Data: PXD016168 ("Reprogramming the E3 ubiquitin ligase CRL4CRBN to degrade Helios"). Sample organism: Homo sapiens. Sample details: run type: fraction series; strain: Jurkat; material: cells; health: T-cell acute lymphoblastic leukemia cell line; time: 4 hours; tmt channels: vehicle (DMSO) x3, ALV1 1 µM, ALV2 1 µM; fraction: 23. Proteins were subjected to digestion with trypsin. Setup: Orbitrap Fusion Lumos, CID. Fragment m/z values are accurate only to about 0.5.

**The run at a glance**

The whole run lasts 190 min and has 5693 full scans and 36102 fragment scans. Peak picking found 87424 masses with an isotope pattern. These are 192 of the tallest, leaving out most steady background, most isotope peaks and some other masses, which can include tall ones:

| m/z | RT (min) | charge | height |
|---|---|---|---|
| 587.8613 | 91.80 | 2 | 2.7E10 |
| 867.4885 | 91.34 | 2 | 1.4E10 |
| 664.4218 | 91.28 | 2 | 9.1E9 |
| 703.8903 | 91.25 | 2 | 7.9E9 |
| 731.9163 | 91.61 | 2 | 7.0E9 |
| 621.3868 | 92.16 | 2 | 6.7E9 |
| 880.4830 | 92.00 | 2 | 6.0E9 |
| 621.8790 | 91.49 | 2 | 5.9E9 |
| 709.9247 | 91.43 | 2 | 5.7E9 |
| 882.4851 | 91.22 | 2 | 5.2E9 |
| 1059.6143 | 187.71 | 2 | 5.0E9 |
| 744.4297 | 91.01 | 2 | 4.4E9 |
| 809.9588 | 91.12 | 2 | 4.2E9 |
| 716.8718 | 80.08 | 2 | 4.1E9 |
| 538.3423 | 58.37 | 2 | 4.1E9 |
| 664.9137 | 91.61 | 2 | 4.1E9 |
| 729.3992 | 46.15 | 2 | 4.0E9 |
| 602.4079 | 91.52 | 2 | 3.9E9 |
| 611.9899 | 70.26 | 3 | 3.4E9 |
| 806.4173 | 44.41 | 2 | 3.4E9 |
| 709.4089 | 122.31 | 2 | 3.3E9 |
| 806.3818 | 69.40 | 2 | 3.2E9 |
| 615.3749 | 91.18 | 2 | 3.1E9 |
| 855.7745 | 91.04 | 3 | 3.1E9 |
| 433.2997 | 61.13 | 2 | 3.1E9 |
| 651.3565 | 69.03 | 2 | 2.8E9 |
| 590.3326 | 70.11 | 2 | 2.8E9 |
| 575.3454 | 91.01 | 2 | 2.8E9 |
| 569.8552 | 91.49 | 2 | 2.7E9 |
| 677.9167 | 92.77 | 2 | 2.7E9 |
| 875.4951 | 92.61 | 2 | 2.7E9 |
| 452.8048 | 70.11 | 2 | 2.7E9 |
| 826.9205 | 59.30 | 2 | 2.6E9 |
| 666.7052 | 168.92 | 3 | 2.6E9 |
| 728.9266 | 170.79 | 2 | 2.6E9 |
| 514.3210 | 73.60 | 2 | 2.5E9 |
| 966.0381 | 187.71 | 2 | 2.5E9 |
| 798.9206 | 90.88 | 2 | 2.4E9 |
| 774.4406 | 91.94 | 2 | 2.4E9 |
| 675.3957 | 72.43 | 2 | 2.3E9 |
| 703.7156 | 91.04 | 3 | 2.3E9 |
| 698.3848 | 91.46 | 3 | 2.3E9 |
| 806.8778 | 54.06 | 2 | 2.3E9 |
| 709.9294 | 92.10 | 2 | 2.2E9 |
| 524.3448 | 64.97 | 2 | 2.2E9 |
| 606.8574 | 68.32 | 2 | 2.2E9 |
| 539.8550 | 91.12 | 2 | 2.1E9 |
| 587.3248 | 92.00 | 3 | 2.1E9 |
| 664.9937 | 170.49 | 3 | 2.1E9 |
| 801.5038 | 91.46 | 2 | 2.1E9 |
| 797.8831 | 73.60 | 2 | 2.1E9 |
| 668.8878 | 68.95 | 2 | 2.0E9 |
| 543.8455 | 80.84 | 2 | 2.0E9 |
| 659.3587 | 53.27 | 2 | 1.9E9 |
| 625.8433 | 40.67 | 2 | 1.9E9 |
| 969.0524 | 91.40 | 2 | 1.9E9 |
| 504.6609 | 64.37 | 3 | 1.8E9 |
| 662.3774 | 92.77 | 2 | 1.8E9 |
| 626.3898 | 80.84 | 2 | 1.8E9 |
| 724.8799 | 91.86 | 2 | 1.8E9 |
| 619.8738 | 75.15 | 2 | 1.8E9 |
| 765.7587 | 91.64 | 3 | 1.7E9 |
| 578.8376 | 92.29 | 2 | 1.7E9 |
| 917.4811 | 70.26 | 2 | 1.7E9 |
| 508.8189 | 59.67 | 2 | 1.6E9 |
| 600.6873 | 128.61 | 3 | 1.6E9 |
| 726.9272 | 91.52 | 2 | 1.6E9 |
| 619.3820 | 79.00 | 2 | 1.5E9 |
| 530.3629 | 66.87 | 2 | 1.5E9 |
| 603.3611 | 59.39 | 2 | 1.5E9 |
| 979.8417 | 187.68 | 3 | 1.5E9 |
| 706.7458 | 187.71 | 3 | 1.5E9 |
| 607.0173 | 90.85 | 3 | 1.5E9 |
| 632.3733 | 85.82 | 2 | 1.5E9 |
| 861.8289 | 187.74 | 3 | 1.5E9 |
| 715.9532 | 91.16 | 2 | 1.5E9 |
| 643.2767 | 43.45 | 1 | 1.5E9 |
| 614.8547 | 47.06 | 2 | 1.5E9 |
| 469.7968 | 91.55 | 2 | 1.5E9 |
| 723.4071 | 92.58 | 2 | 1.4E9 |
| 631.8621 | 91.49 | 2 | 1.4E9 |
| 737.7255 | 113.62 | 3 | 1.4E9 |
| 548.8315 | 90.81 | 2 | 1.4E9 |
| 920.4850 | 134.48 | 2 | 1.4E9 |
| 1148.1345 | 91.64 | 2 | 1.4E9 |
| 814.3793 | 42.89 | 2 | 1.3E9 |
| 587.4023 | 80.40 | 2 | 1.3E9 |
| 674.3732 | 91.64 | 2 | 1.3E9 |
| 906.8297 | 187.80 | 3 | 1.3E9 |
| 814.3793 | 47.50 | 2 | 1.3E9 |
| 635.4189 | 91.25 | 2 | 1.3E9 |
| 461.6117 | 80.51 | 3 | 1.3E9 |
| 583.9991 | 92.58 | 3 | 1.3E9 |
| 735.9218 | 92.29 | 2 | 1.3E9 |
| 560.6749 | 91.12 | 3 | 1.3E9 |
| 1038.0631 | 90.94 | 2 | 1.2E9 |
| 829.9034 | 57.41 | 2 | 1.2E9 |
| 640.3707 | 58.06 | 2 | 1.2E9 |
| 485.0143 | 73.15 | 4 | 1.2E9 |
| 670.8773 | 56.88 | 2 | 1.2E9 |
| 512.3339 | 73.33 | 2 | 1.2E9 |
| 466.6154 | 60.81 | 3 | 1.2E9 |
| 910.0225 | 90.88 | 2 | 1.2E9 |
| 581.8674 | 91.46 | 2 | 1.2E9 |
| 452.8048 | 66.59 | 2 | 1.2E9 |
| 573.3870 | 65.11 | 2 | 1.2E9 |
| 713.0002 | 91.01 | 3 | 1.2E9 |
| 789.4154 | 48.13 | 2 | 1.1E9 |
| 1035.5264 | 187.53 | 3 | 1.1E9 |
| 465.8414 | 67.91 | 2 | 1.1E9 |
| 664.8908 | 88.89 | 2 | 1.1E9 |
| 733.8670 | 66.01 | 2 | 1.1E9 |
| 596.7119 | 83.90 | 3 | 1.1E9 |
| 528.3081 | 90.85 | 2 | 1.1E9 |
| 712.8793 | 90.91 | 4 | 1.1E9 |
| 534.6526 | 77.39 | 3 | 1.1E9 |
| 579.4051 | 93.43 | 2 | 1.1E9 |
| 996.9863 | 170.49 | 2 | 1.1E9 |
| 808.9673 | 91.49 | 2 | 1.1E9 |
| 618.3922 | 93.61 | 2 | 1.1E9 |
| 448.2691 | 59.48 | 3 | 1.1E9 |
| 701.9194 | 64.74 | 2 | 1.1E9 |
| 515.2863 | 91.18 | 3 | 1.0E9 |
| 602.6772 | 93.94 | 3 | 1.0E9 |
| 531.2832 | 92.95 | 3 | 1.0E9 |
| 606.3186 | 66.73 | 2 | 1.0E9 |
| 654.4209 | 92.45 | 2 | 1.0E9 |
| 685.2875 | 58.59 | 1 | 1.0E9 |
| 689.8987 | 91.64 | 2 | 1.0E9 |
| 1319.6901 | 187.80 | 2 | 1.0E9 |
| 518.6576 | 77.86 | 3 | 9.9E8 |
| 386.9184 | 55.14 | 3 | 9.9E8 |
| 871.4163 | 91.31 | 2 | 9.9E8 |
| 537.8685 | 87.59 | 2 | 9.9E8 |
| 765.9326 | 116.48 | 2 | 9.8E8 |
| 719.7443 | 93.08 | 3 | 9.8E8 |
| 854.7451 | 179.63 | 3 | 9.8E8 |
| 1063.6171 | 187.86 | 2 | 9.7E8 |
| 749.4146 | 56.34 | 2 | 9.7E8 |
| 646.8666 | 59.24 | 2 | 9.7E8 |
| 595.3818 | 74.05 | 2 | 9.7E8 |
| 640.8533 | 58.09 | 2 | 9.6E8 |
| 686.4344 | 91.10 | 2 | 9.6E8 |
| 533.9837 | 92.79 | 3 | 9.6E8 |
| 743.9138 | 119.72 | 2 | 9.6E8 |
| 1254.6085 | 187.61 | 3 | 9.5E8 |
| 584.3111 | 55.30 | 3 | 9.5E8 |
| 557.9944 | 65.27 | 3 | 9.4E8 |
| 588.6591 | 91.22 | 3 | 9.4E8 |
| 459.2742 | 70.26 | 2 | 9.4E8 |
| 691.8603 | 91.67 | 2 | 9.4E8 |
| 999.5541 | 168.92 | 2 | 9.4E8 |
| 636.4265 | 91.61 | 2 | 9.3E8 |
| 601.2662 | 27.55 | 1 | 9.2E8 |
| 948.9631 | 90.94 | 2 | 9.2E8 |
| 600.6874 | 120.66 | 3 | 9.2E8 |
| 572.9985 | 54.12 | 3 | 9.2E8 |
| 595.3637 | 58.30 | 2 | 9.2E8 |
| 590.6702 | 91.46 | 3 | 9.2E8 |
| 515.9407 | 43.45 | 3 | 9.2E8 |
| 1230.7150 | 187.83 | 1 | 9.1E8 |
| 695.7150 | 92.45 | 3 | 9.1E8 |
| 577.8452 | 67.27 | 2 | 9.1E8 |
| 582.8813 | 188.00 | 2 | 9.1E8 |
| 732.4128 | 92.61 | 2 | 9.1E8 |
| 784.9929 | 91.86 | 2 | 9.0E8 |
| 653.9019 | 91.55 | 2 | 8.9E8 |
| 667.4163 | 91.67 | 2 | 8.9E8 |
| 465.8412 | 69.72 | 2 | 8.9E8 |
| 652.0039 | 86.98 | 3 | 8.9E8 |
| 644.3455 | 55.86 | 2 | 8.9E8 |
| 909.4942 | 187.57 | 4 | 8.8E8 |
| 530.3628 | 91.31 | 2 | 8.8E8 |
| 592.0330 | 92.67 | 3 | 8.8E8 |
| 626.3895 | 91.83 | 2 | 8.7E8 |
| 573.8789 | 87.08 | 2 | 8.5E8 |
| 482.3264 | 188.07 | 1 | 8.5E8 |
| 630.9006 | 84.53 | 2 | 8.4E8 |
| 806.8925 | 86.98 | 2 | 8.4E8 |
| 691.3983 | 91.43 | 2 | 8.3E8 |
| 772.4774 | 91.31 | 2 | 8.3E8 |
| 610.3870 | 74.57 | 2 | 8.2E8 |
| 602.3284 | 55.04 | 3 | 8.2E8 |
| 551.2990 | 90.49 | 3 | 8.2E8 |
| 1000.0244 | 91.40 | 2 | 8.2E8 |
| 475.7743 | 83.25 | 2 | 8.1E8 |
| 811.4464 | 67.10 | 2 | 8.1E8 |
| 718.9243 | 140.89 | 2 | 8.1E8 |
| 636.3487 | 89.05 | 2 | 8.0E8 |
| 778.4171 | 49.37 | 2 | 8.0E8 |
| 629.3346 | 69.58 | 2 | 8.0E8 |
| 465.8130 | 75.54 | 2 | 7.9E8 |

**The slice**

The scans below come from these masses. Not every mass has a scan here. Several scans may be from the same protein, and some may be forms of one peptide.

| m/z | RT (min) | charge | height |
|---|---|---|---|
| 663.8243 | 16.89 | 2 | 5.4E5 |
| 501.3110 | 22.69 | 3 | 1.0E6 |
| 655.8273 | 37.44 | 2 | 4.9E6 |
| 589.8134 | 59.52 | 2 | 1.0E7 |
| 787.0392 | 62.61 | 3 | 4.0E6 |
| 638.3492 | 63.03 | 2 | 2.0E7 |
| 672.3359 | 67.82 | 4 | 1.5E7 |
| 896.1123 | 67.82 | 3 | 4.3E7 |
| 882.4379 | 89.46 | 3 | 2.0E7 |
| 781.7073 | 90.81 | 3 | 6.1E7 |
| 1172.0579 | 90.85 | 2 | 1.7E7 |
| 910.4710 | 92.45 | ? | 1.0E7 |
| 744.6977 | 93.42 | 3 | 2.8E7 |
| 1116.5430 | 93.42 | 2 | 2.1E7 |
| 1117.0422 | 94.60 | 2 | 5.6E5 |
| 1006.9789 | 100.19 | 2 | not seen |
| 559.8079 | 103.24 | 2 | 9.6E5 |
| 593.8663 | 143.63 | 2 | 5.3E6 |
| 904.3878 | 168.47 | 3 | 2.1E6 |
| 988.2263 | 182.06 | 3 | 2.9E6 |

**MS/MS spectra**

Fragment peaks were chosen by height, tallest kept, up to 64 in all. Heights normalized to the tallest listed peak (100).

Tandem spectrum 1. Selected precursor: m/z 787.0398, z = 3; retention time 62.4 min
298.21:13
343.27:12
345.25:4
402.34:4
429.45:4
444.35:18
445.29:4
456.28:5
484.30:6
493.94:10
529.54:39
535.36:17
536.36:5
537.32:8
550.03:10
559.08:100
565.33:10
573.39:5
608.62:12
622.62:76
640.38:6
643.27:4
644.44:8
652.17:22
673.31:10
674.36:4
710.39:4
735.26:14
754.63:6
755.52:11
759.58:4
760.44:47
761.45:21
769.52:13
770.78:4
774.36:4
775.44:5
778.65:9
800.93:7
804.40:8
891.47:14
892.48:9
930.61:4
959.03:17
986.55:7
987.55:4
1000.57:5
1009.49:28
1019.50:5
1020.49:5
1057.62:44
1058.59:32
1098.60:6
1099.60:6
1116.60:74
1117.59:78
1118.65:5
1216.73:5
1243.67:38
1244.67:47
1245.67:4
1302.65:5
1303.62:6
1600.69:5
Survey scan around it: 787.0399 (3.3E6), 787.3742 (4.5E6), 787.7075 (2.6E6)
Call: [+229.1629]-GTM[+15.9949]PQPEAWPGASC[+57.0215]AETPAR
Certainty: very high, 99%
Source protein: Ubiquitin thioesterase otulin (OTULIN, Q96BN8)
Peak labels:
y3	343.27
y4	444.35
y4 M+1	445.29
b7++	493.94
b8++	529.54
b3	535.36
b3 M+1	536.36
y11-H2O++	550.03
y11++	559.08
y5	573.39
b9++	622.62
y6	644.44
y12++	652.17
b12++	735.26
b5	760.44
b5 M+1	761.45
b13-H2O++	769.52
b13++	778.65
y7	804.40
y8	891.47
y8 M+1	892.48
y10	1019.50
b8 or b18++	1057.62
y11-H2O	1098.60
y11	1116.60
b9	1243.67
y12	1302.65

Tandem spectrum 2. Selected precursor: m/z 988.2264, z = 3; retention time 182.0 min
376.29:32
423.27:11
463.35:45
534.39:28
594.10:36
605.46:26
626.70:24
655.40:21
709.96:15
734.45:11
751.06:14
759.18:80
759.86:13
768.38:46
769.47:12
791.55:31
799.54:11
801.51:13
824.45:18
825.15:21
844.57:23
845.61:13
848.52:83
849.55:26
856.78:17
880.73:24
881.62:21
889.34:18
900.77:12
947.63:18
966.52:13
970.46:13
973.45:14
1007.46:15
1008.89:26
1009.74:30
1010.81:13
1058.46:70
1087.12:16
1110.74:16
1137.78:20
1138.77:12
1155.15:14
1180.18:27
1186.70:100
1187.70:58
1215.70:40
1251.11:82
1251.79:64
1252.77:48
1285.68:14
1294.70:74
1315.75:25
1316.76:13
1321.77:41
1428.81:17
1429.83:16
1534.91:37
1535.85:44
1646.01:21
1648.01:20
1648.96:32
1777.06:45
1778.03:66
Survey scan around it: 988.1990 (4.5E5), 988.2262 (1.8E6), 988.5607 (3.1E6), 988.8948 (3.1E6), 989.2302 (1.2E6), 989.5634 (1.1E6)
Call: unidentified

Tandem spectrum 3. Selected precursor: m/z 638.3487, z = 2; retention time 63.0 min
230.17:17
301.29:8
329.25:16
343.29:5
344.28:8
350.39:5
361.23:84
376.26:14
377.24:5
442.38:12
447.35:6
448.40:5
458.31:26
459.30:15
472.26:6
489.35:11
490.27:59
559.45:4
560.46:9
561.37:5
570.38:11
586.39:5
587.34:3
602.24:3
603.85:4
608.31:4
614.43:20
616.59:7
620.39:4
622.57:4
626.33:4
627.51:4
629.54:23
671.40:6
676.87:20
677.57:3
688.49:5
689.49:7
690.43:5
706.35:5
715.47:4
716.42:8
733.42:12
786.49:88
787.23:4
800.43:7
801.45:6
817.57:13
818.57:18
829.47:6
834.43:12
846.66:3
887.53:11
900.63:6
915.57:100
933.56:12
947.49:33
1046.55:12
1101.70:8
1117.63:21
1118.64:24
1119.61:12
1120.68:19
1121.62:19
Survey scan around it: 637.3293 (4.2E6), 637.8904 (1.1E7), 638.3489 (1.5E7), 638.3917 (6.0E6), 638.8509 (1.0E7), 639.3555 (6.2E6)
Call: [+229.1629]-VIQTDEWR
Certainty: very high, 99%
Source protein: Methionine synthase (MTR, Q99707)
Peak labels:
a1	301.29
b1	329.25
y2-H2O	343.29
y2-NH3	344.28
y2	361.23
b2	442.38
y3-H2O	472.26
y3	490.27
b3	570.38
p-H2O++	629.54
b4	671.40
y5	706.35
b5	786.49
y6	834.43
a6	887.53
b6	915.57
y7	947.49
b7	1101.70

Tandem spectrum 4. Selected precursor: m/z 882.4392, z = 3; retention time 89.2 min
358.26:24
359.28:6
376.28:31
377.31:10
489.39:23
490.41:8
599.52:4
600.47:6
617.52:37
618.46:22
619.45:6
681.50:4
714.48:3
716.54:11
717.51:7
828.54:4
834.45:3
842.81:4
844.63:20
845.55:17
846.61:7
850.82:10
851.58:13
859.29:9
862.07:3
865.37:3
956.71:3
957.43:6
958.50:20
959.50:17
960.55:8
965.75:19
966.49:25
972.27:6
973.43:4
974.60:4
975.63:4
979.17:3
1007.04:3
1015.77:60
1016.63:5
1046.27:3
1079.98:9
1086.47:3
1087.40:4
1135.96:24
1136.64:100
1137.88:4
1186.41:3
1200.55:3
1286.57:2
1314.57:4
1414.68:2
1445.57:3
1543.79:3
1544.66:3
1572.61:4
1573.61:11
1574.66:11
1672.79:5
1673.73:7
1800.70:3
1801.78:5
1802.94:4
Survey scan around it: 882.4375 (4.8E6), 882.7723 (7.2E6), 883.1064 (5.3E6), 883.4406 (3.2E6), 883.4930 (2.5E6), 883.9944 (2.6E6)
Call: [+229.1629]-QPPEYNPNDEEEEEVQLK[+229.1629]
Certainty: very high, 99%
Source protein: Histone-lysine N-methyltransferase 2A (KMT2A, Q03164)
Peak labels:
b1	358.26
y1	376.28
y1 M+1	377.31
y2	489.39
y2 M+1	490.41
y3-H2O	599.52
y3-NH3	600.47
y3	617.52
y4	716.54
y5-NH3	828.54
y12++	844.63
y5	845.55
y5 M+1	846.61
b6	958.50
b14++	965.75
y6	974.60
b13	1800.70
y13	1801.78
y13 M+1	1802.94

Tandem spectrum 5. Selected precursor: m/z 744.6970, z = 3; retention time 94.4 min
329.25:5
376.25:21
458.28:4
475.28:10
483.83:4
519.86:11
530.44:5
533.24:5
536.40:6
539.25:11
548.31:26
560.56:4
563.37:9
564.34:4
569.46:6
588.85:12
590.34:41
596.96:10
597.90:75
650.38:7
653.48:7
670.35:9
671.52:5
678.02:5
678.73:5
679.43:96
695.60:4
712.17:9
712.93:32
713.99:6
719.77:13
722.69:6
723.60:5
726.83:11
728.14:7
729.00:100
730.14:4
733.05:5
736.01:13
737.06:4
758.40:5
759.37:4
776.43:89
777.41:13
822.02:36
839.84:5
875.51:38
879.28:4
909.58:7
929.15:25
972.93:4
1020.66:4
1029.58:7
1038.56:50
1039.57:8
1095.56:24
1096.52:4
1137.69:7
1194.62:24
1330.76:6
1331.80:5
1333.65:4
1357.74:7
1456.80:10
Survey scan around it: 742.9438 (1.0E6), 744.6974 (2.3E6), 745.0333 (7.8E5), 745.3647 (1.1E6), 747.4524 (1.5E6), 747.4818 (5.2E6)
Call: [+229.1629]-VYASSGDGEVYVWDVNSR
Certainty: very high, 99%
Source protein: U3 small nucleolar RNA-associated protein 18 homolog (UTP18, Q9Y5J1)
Peak labels:
b1	329.25
y3	376.25
y4-NH3	458.28
y4	475.28
y8++	519.86
b9-H2O++	539.25
b9++	548.31
b3	563.37
b3 M+1	564.34
y9++	569.46
b10-H2O++	588.85
y5	590.34
b10++	597.90
b4	650.38
y11-H2O++	653.48
b11-H2O++	670.35
b11++	679.43
y12++ or b12-H2O++	719.77
b12++	729.00
y6-H2O	758.40
y6	776.43
y6 M+1	777.41
b13++	822.02
y7	875.51
b7	909.58
b15++	929.15
b17++	1029.58
y8	1038.56
y8 M+1	1039.57
b9	1095.56
b9 M+1	1096.52
y9	1137.69
b10	1194.62
b11	1357.74
b12	1456.80

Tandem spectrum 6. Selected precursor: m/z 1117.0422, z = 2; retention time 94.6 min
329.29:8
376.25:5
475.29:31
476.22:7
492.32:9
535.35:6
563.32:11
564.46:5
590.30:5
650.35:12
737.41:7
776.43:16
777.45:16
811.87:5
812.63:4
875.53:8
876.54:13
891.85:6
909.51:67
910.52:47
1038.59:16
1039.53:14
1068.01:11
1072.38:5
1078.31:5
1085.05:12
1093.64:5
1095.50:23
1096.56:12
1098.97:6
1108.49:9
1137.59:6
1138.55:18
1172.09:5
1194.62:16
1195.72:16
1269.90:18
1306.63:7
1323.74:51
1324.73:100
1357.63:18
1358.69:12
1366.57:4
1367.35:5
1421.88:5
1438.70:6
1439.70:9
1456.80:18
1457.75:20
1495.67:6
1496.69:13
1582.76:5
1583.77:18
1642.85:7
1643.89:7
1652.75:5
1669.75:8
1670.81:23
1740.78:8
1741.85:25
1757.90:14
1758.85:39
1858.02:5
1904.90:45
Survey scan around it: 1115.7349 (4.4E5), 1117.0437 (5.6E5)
Call: [+229.1629]-VYASSGDGEVYVWDVNSR as its M+1 isotope
Certainty: very high, 98%
Source protein: U3 small nucleolar RNA-associated protein 18 homolog (UTP18, Q9Y5J1)
Peak labels:
b1	329.29
y3	376.25
y4	475.29
y4 M+1	476.22
b2	492.32
a3	535.35
b3	563.32
b3 M+1	564.46
y5	590.30
b4	650.35
b5	737.41
y6 or b6-H2O	776.43
b6-NH3	777.45
y7	875.53
b7	909.51
b7 M+1	910.52
y8	1038.59
b9	1095.50
b9 M+1	1096.56
y9	1137.59
b10	1194.62
y11-NH3	1306.63
y11	1323.74
b11	1357.63
b11 M+1	1358.69
b12-NH3	1439.70
b12	1456.80
b12 M+1	1457.75
y13	1495.67
y14	1582.76
b13	1642.85
b13 M+1	1643.89
y15-NH3	1652.75
y15	1669.75
y16	1740.78
b14	1757.90

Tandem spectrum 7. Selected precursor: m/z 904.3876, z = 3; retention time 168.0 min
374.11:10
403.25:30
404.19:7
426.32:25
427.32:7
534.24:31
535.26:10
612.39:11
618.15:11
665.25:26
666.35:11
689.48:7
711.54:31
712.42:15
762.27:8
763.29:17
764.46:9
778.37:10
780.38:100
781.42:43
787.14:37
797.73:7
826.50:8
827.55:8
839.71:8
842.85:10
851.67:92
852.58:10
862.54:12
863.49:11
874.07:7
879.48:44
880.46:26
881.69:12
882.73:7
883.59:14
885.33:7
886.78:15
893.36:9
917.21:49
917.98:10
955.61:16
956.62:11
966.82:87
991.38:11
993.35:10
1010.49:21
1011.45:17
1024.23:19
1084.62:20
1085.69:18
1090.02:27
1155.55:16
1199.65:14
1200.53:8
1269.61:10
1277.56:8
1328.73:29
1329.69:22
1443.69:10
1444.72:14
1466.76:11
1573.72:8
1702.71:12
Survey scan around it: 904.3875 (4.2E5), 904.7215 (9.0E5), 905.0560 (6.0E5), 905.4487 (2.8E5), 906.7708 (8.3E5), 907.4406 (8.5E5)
Call: [+229.1629]-PVWVDEEDEDEEMVDMMNNR
Certainty: very high, 99%
Source protein: U3 small nucleolar RNA-associated protein 18 homolog (UTP18, Q9Y5J1)
Peak labels:
y3	403.25
y3 M+1	404.19
b2	426.32
b2 M+1	427.32
y4	534.24
y4 M+1	535.26
b3	612.39
y5	665.25
y5 M+1	666.35
b4	711.54
b4 M+1	712.42
y6-H2O	762.27
y6-NH3	763.29
y6-NH3 M+1	764.46
y6	780.38
y6 M+1	781.42
b11++	787.14
b5	826.50
b12++	851.67
y7	879.48
y7 M+1	880.46
b13++	917.21
b6	955.61
b6 M+1	956.62
b14++	966.82
y8	1010.49
y8 M+1	1011.45
b15++	1024.23
b7	1084.62
b8	1199.65
b8 M+1	1200.53
b9	1328.73
b9 M+1	1329.69
b10	1443.69

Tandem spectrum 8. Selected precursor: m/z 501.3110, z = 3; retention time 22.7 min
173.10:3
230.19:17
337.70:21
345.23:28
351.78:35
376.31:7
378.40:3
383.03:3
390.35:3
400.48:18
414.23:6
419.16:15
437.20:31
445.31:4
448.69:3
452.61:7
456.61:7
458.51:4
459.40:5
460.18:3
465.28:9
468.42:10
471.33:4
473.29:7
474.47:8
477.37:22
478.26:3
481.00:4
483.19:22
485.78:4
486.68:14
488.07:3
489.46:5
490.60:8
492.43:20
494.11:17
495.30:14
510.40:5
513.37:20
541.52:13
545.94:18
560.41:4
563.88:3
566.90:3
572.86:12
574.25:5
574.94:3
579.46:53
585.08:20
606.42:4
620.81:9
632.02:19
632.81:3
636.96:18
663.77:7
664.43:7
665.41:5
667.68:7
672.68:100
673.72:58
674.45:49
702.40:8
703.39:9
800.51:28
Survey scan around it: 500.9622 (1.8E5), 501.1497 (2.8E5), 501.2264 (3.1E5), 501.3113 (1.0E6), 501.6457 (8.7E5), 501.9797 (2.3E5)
Call: [+229.1629]-DK[+229.1629]PPETK[+229.1629]
Certainty: very high, 99%
Source protein: Cell division cycle-associated protein 2 (CDCA2, Q69YH5)
Peak labels:
b1	345.23
b2++	351.78
y1	376.31
b3++	400.48
y2-H2O	459.40
y2	477.37
y2 M+1	478.26
b5++	513.37
b6++	563.88
y6++	579.46
y3	606.42
a2	674.45
b2	702.40
y4	703.39
y5	800.51

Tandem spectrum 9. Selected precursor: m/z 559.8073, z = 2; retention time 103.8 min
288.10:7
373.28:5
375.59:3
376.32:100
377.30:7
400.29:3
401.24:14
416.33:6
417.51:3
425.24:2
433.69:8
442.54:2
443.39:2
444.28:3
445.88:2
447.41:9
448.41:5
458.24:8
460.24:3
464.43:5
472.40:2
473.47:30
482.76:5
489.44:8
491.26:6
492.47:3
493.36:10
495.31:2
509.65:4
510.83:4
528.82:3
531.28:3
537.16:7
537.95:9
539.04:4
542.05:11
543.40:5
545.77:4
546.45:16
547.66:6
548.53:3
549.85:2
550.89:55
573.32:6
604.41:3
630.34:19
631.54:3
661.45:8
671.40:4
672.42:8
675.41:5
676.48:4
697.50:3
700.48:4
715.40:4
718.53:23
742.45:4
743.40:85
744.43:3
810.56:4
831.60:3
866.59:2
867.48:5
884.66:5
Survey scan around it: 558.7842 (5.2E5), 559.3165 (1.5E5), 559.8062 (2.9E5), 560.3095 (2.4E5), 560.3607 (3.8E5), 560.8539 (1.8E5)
Call: [+42.0106]-MNLGDGLK[+229.1629]
Certainty: very high, 99%
Source protein: Coiled-coil domain-containing protein 66 (CCDC66, A2RUB6)
Peak labels:
b2	288.10
a3	373.28
y1	376.32
y1 M+1	377.30
b3	401.24
b4	458.24
y2-NH3	472.40
y7++	473.47
y2	489.44
y3	546.45
p-H2O++	550.89
b5	573.32
b6	630.34
y4	661.45
y5-H2O	700.48
y5	718.53
b7	743.40
b7 M+1	744.43
y6	831.60

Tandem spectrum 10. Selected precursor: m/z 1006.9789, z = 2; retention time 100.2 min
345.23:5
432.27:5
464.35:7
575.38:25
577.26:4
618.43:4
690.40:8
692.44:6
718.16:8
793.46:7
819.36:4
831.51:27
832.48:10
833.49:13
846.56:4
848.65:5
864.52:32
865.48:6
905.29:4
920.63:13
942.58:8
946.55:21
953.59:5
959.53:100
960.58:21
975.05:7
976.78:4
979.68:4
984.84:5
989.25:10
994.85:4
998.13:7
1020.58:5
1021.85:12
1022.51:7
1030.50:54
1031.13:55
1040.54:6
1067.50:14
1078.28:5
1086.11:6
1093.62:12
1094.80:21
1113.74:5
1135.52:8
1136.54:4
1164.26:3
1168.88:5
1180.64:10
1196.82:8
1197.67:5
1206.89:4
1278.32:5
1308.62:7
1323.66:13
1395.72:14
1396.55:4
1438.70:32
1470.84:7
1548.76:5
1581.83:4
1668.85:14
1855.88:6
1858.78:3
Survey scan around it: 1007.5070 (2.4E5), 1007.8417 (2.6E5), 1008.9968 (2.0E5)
Call: [+229.1629]-DSWSQLFTEDSQGQR
Certainty: very high, 99%
Source protein: Aurora kinase A- and ninein-interacting protein (AUNIP, Q9H7T9)
Peak labels:
b1	345.23
b2	432.27
y5	575.38
b3	618.43
y6	690.40
y7	819.36
b5	833.49
y8	920.63
b6	946.55
p-H2O++	998.13
y9	1067.50
b7	1093.62
y10	1180.64
y11	1308.62
b9	1323.66
y12	1395.72
y12 M+1	1396.55
b10	1438.70
y13	1581.83
y14	1668.85

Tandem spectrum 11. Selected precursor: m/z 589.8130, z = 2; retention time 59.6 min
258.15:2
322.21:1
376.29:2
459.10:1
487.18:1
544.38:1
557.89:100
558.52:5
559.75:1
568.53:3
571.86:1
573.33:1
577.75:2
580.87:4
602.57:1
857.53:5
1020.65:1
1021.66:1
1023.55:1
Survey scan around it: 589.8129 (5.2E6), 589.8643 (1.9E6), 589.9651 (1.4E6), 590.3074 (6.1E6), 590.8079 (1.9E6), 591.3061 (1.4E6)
Call: [+229.1629]-WAGLAEM[+15.9949]R
Certainty: high, 90%
Source protein: Ubiquitin thioesterase otulin (OTULIN, Q96BN8)
Peak labels:
y2	322.21
p-H2O++	580.87
b6	857.53

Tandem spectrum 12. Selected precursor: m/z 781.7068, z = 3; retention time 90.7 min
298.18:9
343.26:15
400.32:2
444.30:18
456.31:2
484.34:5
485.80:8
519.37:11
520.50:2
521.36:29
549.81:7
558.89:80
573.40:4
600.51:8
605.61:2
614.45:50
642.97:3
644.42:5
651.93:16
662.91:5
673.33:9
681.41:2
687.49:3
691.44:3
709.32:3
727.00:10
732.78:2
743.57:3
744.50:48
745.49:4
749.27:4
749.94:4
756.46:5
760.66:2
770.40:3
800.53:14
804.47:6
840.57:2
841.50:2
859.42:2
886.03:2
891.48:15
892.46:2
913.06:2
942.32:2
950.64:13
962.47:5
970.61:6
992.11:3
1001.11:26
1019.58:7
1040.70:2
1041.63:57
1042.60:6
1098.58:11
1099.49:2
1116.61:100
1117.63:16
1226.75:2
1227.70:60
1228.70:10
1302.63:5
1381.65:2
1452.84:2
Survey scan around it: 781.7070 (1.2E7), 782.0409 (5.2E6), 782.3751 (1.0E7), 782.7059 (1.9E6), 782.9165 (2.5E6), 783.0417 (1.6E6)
Against scan 1, the neutral mass is about 16.00 Da lighter. Shared peaks include scan 1's y6, y7, y8, y10, y11, y11++, y12 and y12++. Shifted by that mass, divided by the ion's charge: that scan's b3 to 519.37, b5 to 744.50, b7++ to 485.80, b8++ to 521.36, b9 to 1227.70.
Call: [+229.1629]-GTMPQPEAWPGASC[+57.0215]AETPAR
Certainty: very high, 99%
Source protein: Ubiquitin thioesterase otulin (OTULIN, Q96BN8)
Peak labels:
y3	343.26
y4	444.30
b7++	485.80
b3	519.37
b3 M+1	520.50
b8++	521.36
y11-H2O++	549.81
y11++	558.89
y5	573.40
b9++	614.45
y12-H2O++	642.97
y6	644.42
y12++	651.93
b10++	662.91
y13++	687.49
b11++	691.44
b12++	727.00
b5	744.50
b5 M+1	745.49
b13++	770.40
y15++	800.53
y7	804.47
b6	841.50
y8	891.48
y8 M+1	892.46
y17++	913.06
b16++	950.64
y9	962.47
b7	970.61
b17-H2O++	992.11
b17++	1001.11
y10	1019.58
b18-H2O++	1040.70
b8	1041.63
b8 M+1	1042.60
y11-H2O	1098.58
y11-H2O M+1	1099.49
y11	1116.61
y11 M+1	1117.63
b9	1227.70
b9 M+1	1228.70
y12	1302.63
b11	1381.65
b12	1452.84

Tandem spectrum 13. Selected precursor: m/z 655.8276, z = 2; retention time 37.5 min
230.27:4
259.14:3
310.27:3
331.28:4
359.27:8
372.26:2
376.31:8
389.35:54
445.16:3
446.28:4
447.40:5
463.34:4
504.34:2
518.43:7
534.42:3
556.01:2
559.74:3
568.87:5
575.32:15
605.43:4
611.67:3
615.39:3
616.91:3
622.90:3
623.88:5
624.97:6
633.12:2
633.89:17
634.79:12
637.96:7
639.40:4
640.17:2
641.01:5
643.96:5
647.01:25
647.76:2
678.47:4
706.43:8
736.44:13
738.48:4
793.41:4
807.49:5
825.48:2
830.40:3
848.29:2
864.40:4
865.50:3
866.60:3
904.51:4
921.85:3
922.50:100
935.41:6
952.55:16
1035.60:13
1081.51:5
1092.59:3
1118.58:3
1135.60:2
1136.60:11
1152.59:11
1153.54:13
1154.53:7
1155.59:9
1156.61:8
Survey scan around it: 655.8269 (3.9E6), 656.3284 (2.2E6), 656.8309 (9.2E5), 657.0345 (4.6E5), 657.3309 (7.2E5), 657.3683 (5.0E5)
Call: [+229.1629]-ESEMTDLTR
Certainty: very high, 99%
Source protein: Cell division cycle-associated protein 2 (CDCA2, Q69YH5)
Peak labels:
y2-NH3	259.14
a1	331.28
b1	359.27
y3-NH3	372.26
y3	389.35
b2	446.28
y4	504.34
b3	575.32
y5	605.43
p-H2O++	647.01
b4	706.43
y6	736.44
b5	807.49
b6-H2O	904.51
b6	922.50
y8-NH3	935.41
y8	952.55
b7	1035.60
b8-H2O	1118.58
b8	1136.60

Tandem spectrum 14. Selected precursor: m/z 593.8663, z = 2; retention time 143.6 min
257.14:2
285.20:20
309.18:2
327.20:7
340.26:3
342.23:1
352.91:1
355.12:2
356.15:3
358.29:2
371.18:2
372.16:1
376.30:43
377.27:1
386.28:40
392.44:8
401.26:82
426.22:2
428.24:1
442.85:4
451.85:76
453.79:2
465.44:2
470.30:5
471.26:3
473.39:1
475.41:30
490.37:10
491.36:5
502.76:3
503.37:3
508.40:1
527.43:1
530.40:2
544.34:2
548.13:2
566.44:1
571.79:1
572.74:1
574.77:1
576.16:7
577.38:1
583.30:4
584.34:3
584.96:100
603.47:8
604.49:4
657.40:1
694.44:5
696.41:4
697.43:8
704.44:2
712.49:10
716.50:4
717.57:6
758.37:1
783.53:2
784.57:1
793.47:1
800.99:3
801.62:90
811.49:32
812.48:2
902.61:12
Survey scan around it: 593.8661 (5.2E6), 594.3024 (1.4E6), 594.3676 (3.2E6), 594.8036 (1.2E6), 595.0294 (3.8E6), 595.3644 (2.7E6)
Call: unidentified

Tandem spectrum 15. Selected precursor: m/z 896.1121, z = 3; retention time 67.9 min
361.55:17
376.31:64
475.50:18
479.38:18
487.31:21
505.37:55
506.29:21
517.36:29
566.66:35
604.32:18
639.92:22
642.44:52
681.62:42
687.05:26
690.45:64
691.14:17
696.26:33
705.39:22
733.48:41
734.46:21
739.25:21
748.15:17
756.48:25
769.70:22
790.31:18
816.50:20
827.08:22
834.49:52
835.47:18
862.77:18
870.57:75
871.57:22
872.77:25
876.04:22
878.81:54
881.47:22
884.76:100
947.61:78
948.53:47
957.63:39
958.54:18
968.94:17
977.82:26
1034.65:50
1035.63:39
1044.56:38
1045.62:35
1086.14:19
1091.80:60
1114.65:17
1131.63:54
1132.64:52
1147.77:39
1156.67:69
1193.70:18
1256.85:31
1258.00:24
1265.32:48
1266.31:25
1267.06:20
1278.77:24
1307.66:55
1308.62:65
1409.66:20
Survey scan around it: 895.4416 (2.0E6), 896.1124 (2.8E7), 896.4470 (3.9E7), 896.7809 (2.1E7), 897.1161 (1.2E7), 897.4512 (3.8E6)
Call: [+229.1629]-SSISETLSGTDTFSSSNNHEK[+229.1629]
Certainty: very high, 99%
Source protein: Cell division cycle-associated protein 2 (CDCA2, Q69YH5)
Peak labels:
y1	376.31
y6++	479.38
y2-H2O	487.31
y2	505.37
y2 M+1	506.29
b3	517.36
b4	604.32
y9++	639.92
y3	642.44
y10++	690.45
b5	733.48
b5 M+1	734.46
y11++	748.15
y4	756.48
b13-H2O++	769.70
b6-H2O	816.50
y13++	827.08
b6	834.49
b6 M+1	835.47
y5	870.57
y5 M+1	871.57
b7	947.61
b7 M+1	948.53
y6	957.63
y6 M+1	958.54
y16++	977.82
b8	1034.65
b8 M+1	1035.63
y7	1044.56
b19++ or b9	1091.80
y8-NH3	1114.65
y8	1131.63
y9	1278.77
b11	1307.66

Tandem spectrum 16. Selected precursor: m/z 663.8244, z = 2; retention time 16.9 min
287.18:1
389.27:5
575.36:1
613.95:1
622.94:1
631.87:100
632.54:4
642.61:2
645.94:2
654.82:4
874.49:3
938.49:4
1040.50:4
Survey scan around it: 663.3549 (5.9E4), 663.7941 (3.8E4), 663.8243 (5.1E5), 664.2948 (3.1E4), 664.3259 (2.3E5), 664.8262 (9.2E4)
Against scan 13, this peptide measures about 15.99 Da heavier. Recurring here: that scan's b3 and y3. Moved by the same mass: scan 13's b6 to 938.49.
Call: [+229.1629]-ESEM[+15.9949]TDLTR
Certainty: high, 90%
Source protein: Cell division cycle-associated protein 2 (CDCA2, Q69YH5)
Peak labels:
y3	389.27
b3	575.36
p-H2O++	654.82
b6	938.49

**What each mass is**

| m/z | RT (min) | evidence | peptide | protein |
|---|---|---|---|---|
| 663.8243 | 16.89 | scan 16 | [+229.1629]-ESEM[+15.9949]TDLTR | CDCA2 |
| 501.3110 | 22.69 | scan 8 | [+229.1629]-DK[+229.1629]PPETK[+229.1629] | CDCA2 |
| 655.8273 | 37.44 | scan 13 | [+229.1629]-ESEMTDLTR | CDCA2 |
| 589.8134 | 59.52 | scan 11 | [+229.1629]-WAGLAEM[+15.9949]R | OTULIN |
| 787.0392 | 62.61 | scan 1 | [+229.1629]-GTM[+15.9949]PQPEAWPGASC[+57.0215]AETPAR | OTULIN |
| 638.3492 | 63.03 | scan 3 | [+229.1629]-VIQTDEWR | MTR |
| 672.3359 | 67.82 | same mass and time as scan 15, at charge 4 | [+229.1629]-SSISETLSGTDTFSSSNNHEK[+229.1629] | CDCA2 |
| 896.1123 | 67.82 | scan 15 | [+229.1629]-SSISETLSGTDTFSSSNNHEK[+229.1629] | CDCA2 |
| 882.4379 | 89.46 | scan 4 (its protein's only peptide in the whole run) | [+229.1629]-QPPEYNPNDEEEEEVQLK[+229.1629] | KMT2A (rests on one peptide) |
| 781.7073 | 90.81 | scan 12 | [+229.1629]-GTMPQPEAWPGASC[+57.0215]AETPAR | OTULIN |
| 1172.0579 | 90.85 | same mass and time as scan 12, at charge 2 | [+229.1629]-GTMPQPEAWPGASC[+57.0215]AETPAR | OTULIN |
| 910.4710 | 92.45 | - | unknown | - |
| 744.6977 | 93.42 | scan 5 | [+229.1629]-VYASSGDGEVYVWDVNSR | UTP18 |
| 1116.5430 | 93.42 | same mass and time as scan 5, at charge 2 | [+229.1629]-VYASSGDGEVYVWDVNSR | UTP18 |
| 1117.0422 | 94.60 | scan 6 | [+229.1629]-VYASSGDGEVYVWDVNSR as its M+1 isotope | UTP18 |
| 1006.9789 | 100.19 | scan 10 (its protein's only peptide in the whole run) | [+229.1629]-DSWSQLFTEDSQGQR | AUNIP (rests on one peptide) |
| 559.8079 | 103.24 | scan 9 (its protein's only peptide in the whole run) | [+42.0106]-MNLGDGLK[+229.1629] | CCDC66 (rests on one peptide) |
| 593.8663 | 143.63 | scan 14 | unknown | - |
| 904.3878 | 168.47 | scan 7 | [+229.1629]-PVWVDEEDEDEEMVDMMNNR | UTP18 |
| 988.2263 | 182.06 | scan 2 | unknown | - |

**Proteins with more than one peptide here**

- Scans 1, 11 and 12: 2 peptides of Ubiquitin thioesterase otulin (OTULIN, Q96BN8). These scans cover residues 4-23 and 199-206 of its 352 residues.
- Scans 5, 6 and 7: 2 peptides of U3 small nucleolar RNA-associated protein 18 homolog (UTP18, Q9Y5J1). These scans cover residues 140-159 and 397-414 of its 556 residues.
- Scans 8, 13, 15 and 16: 3 peptides of Cell division cycle-associated protein 2 (CDCA2, Q69YH5). These scans cover residues 7-13, 173-181 and 474-494 of its 1023 residues.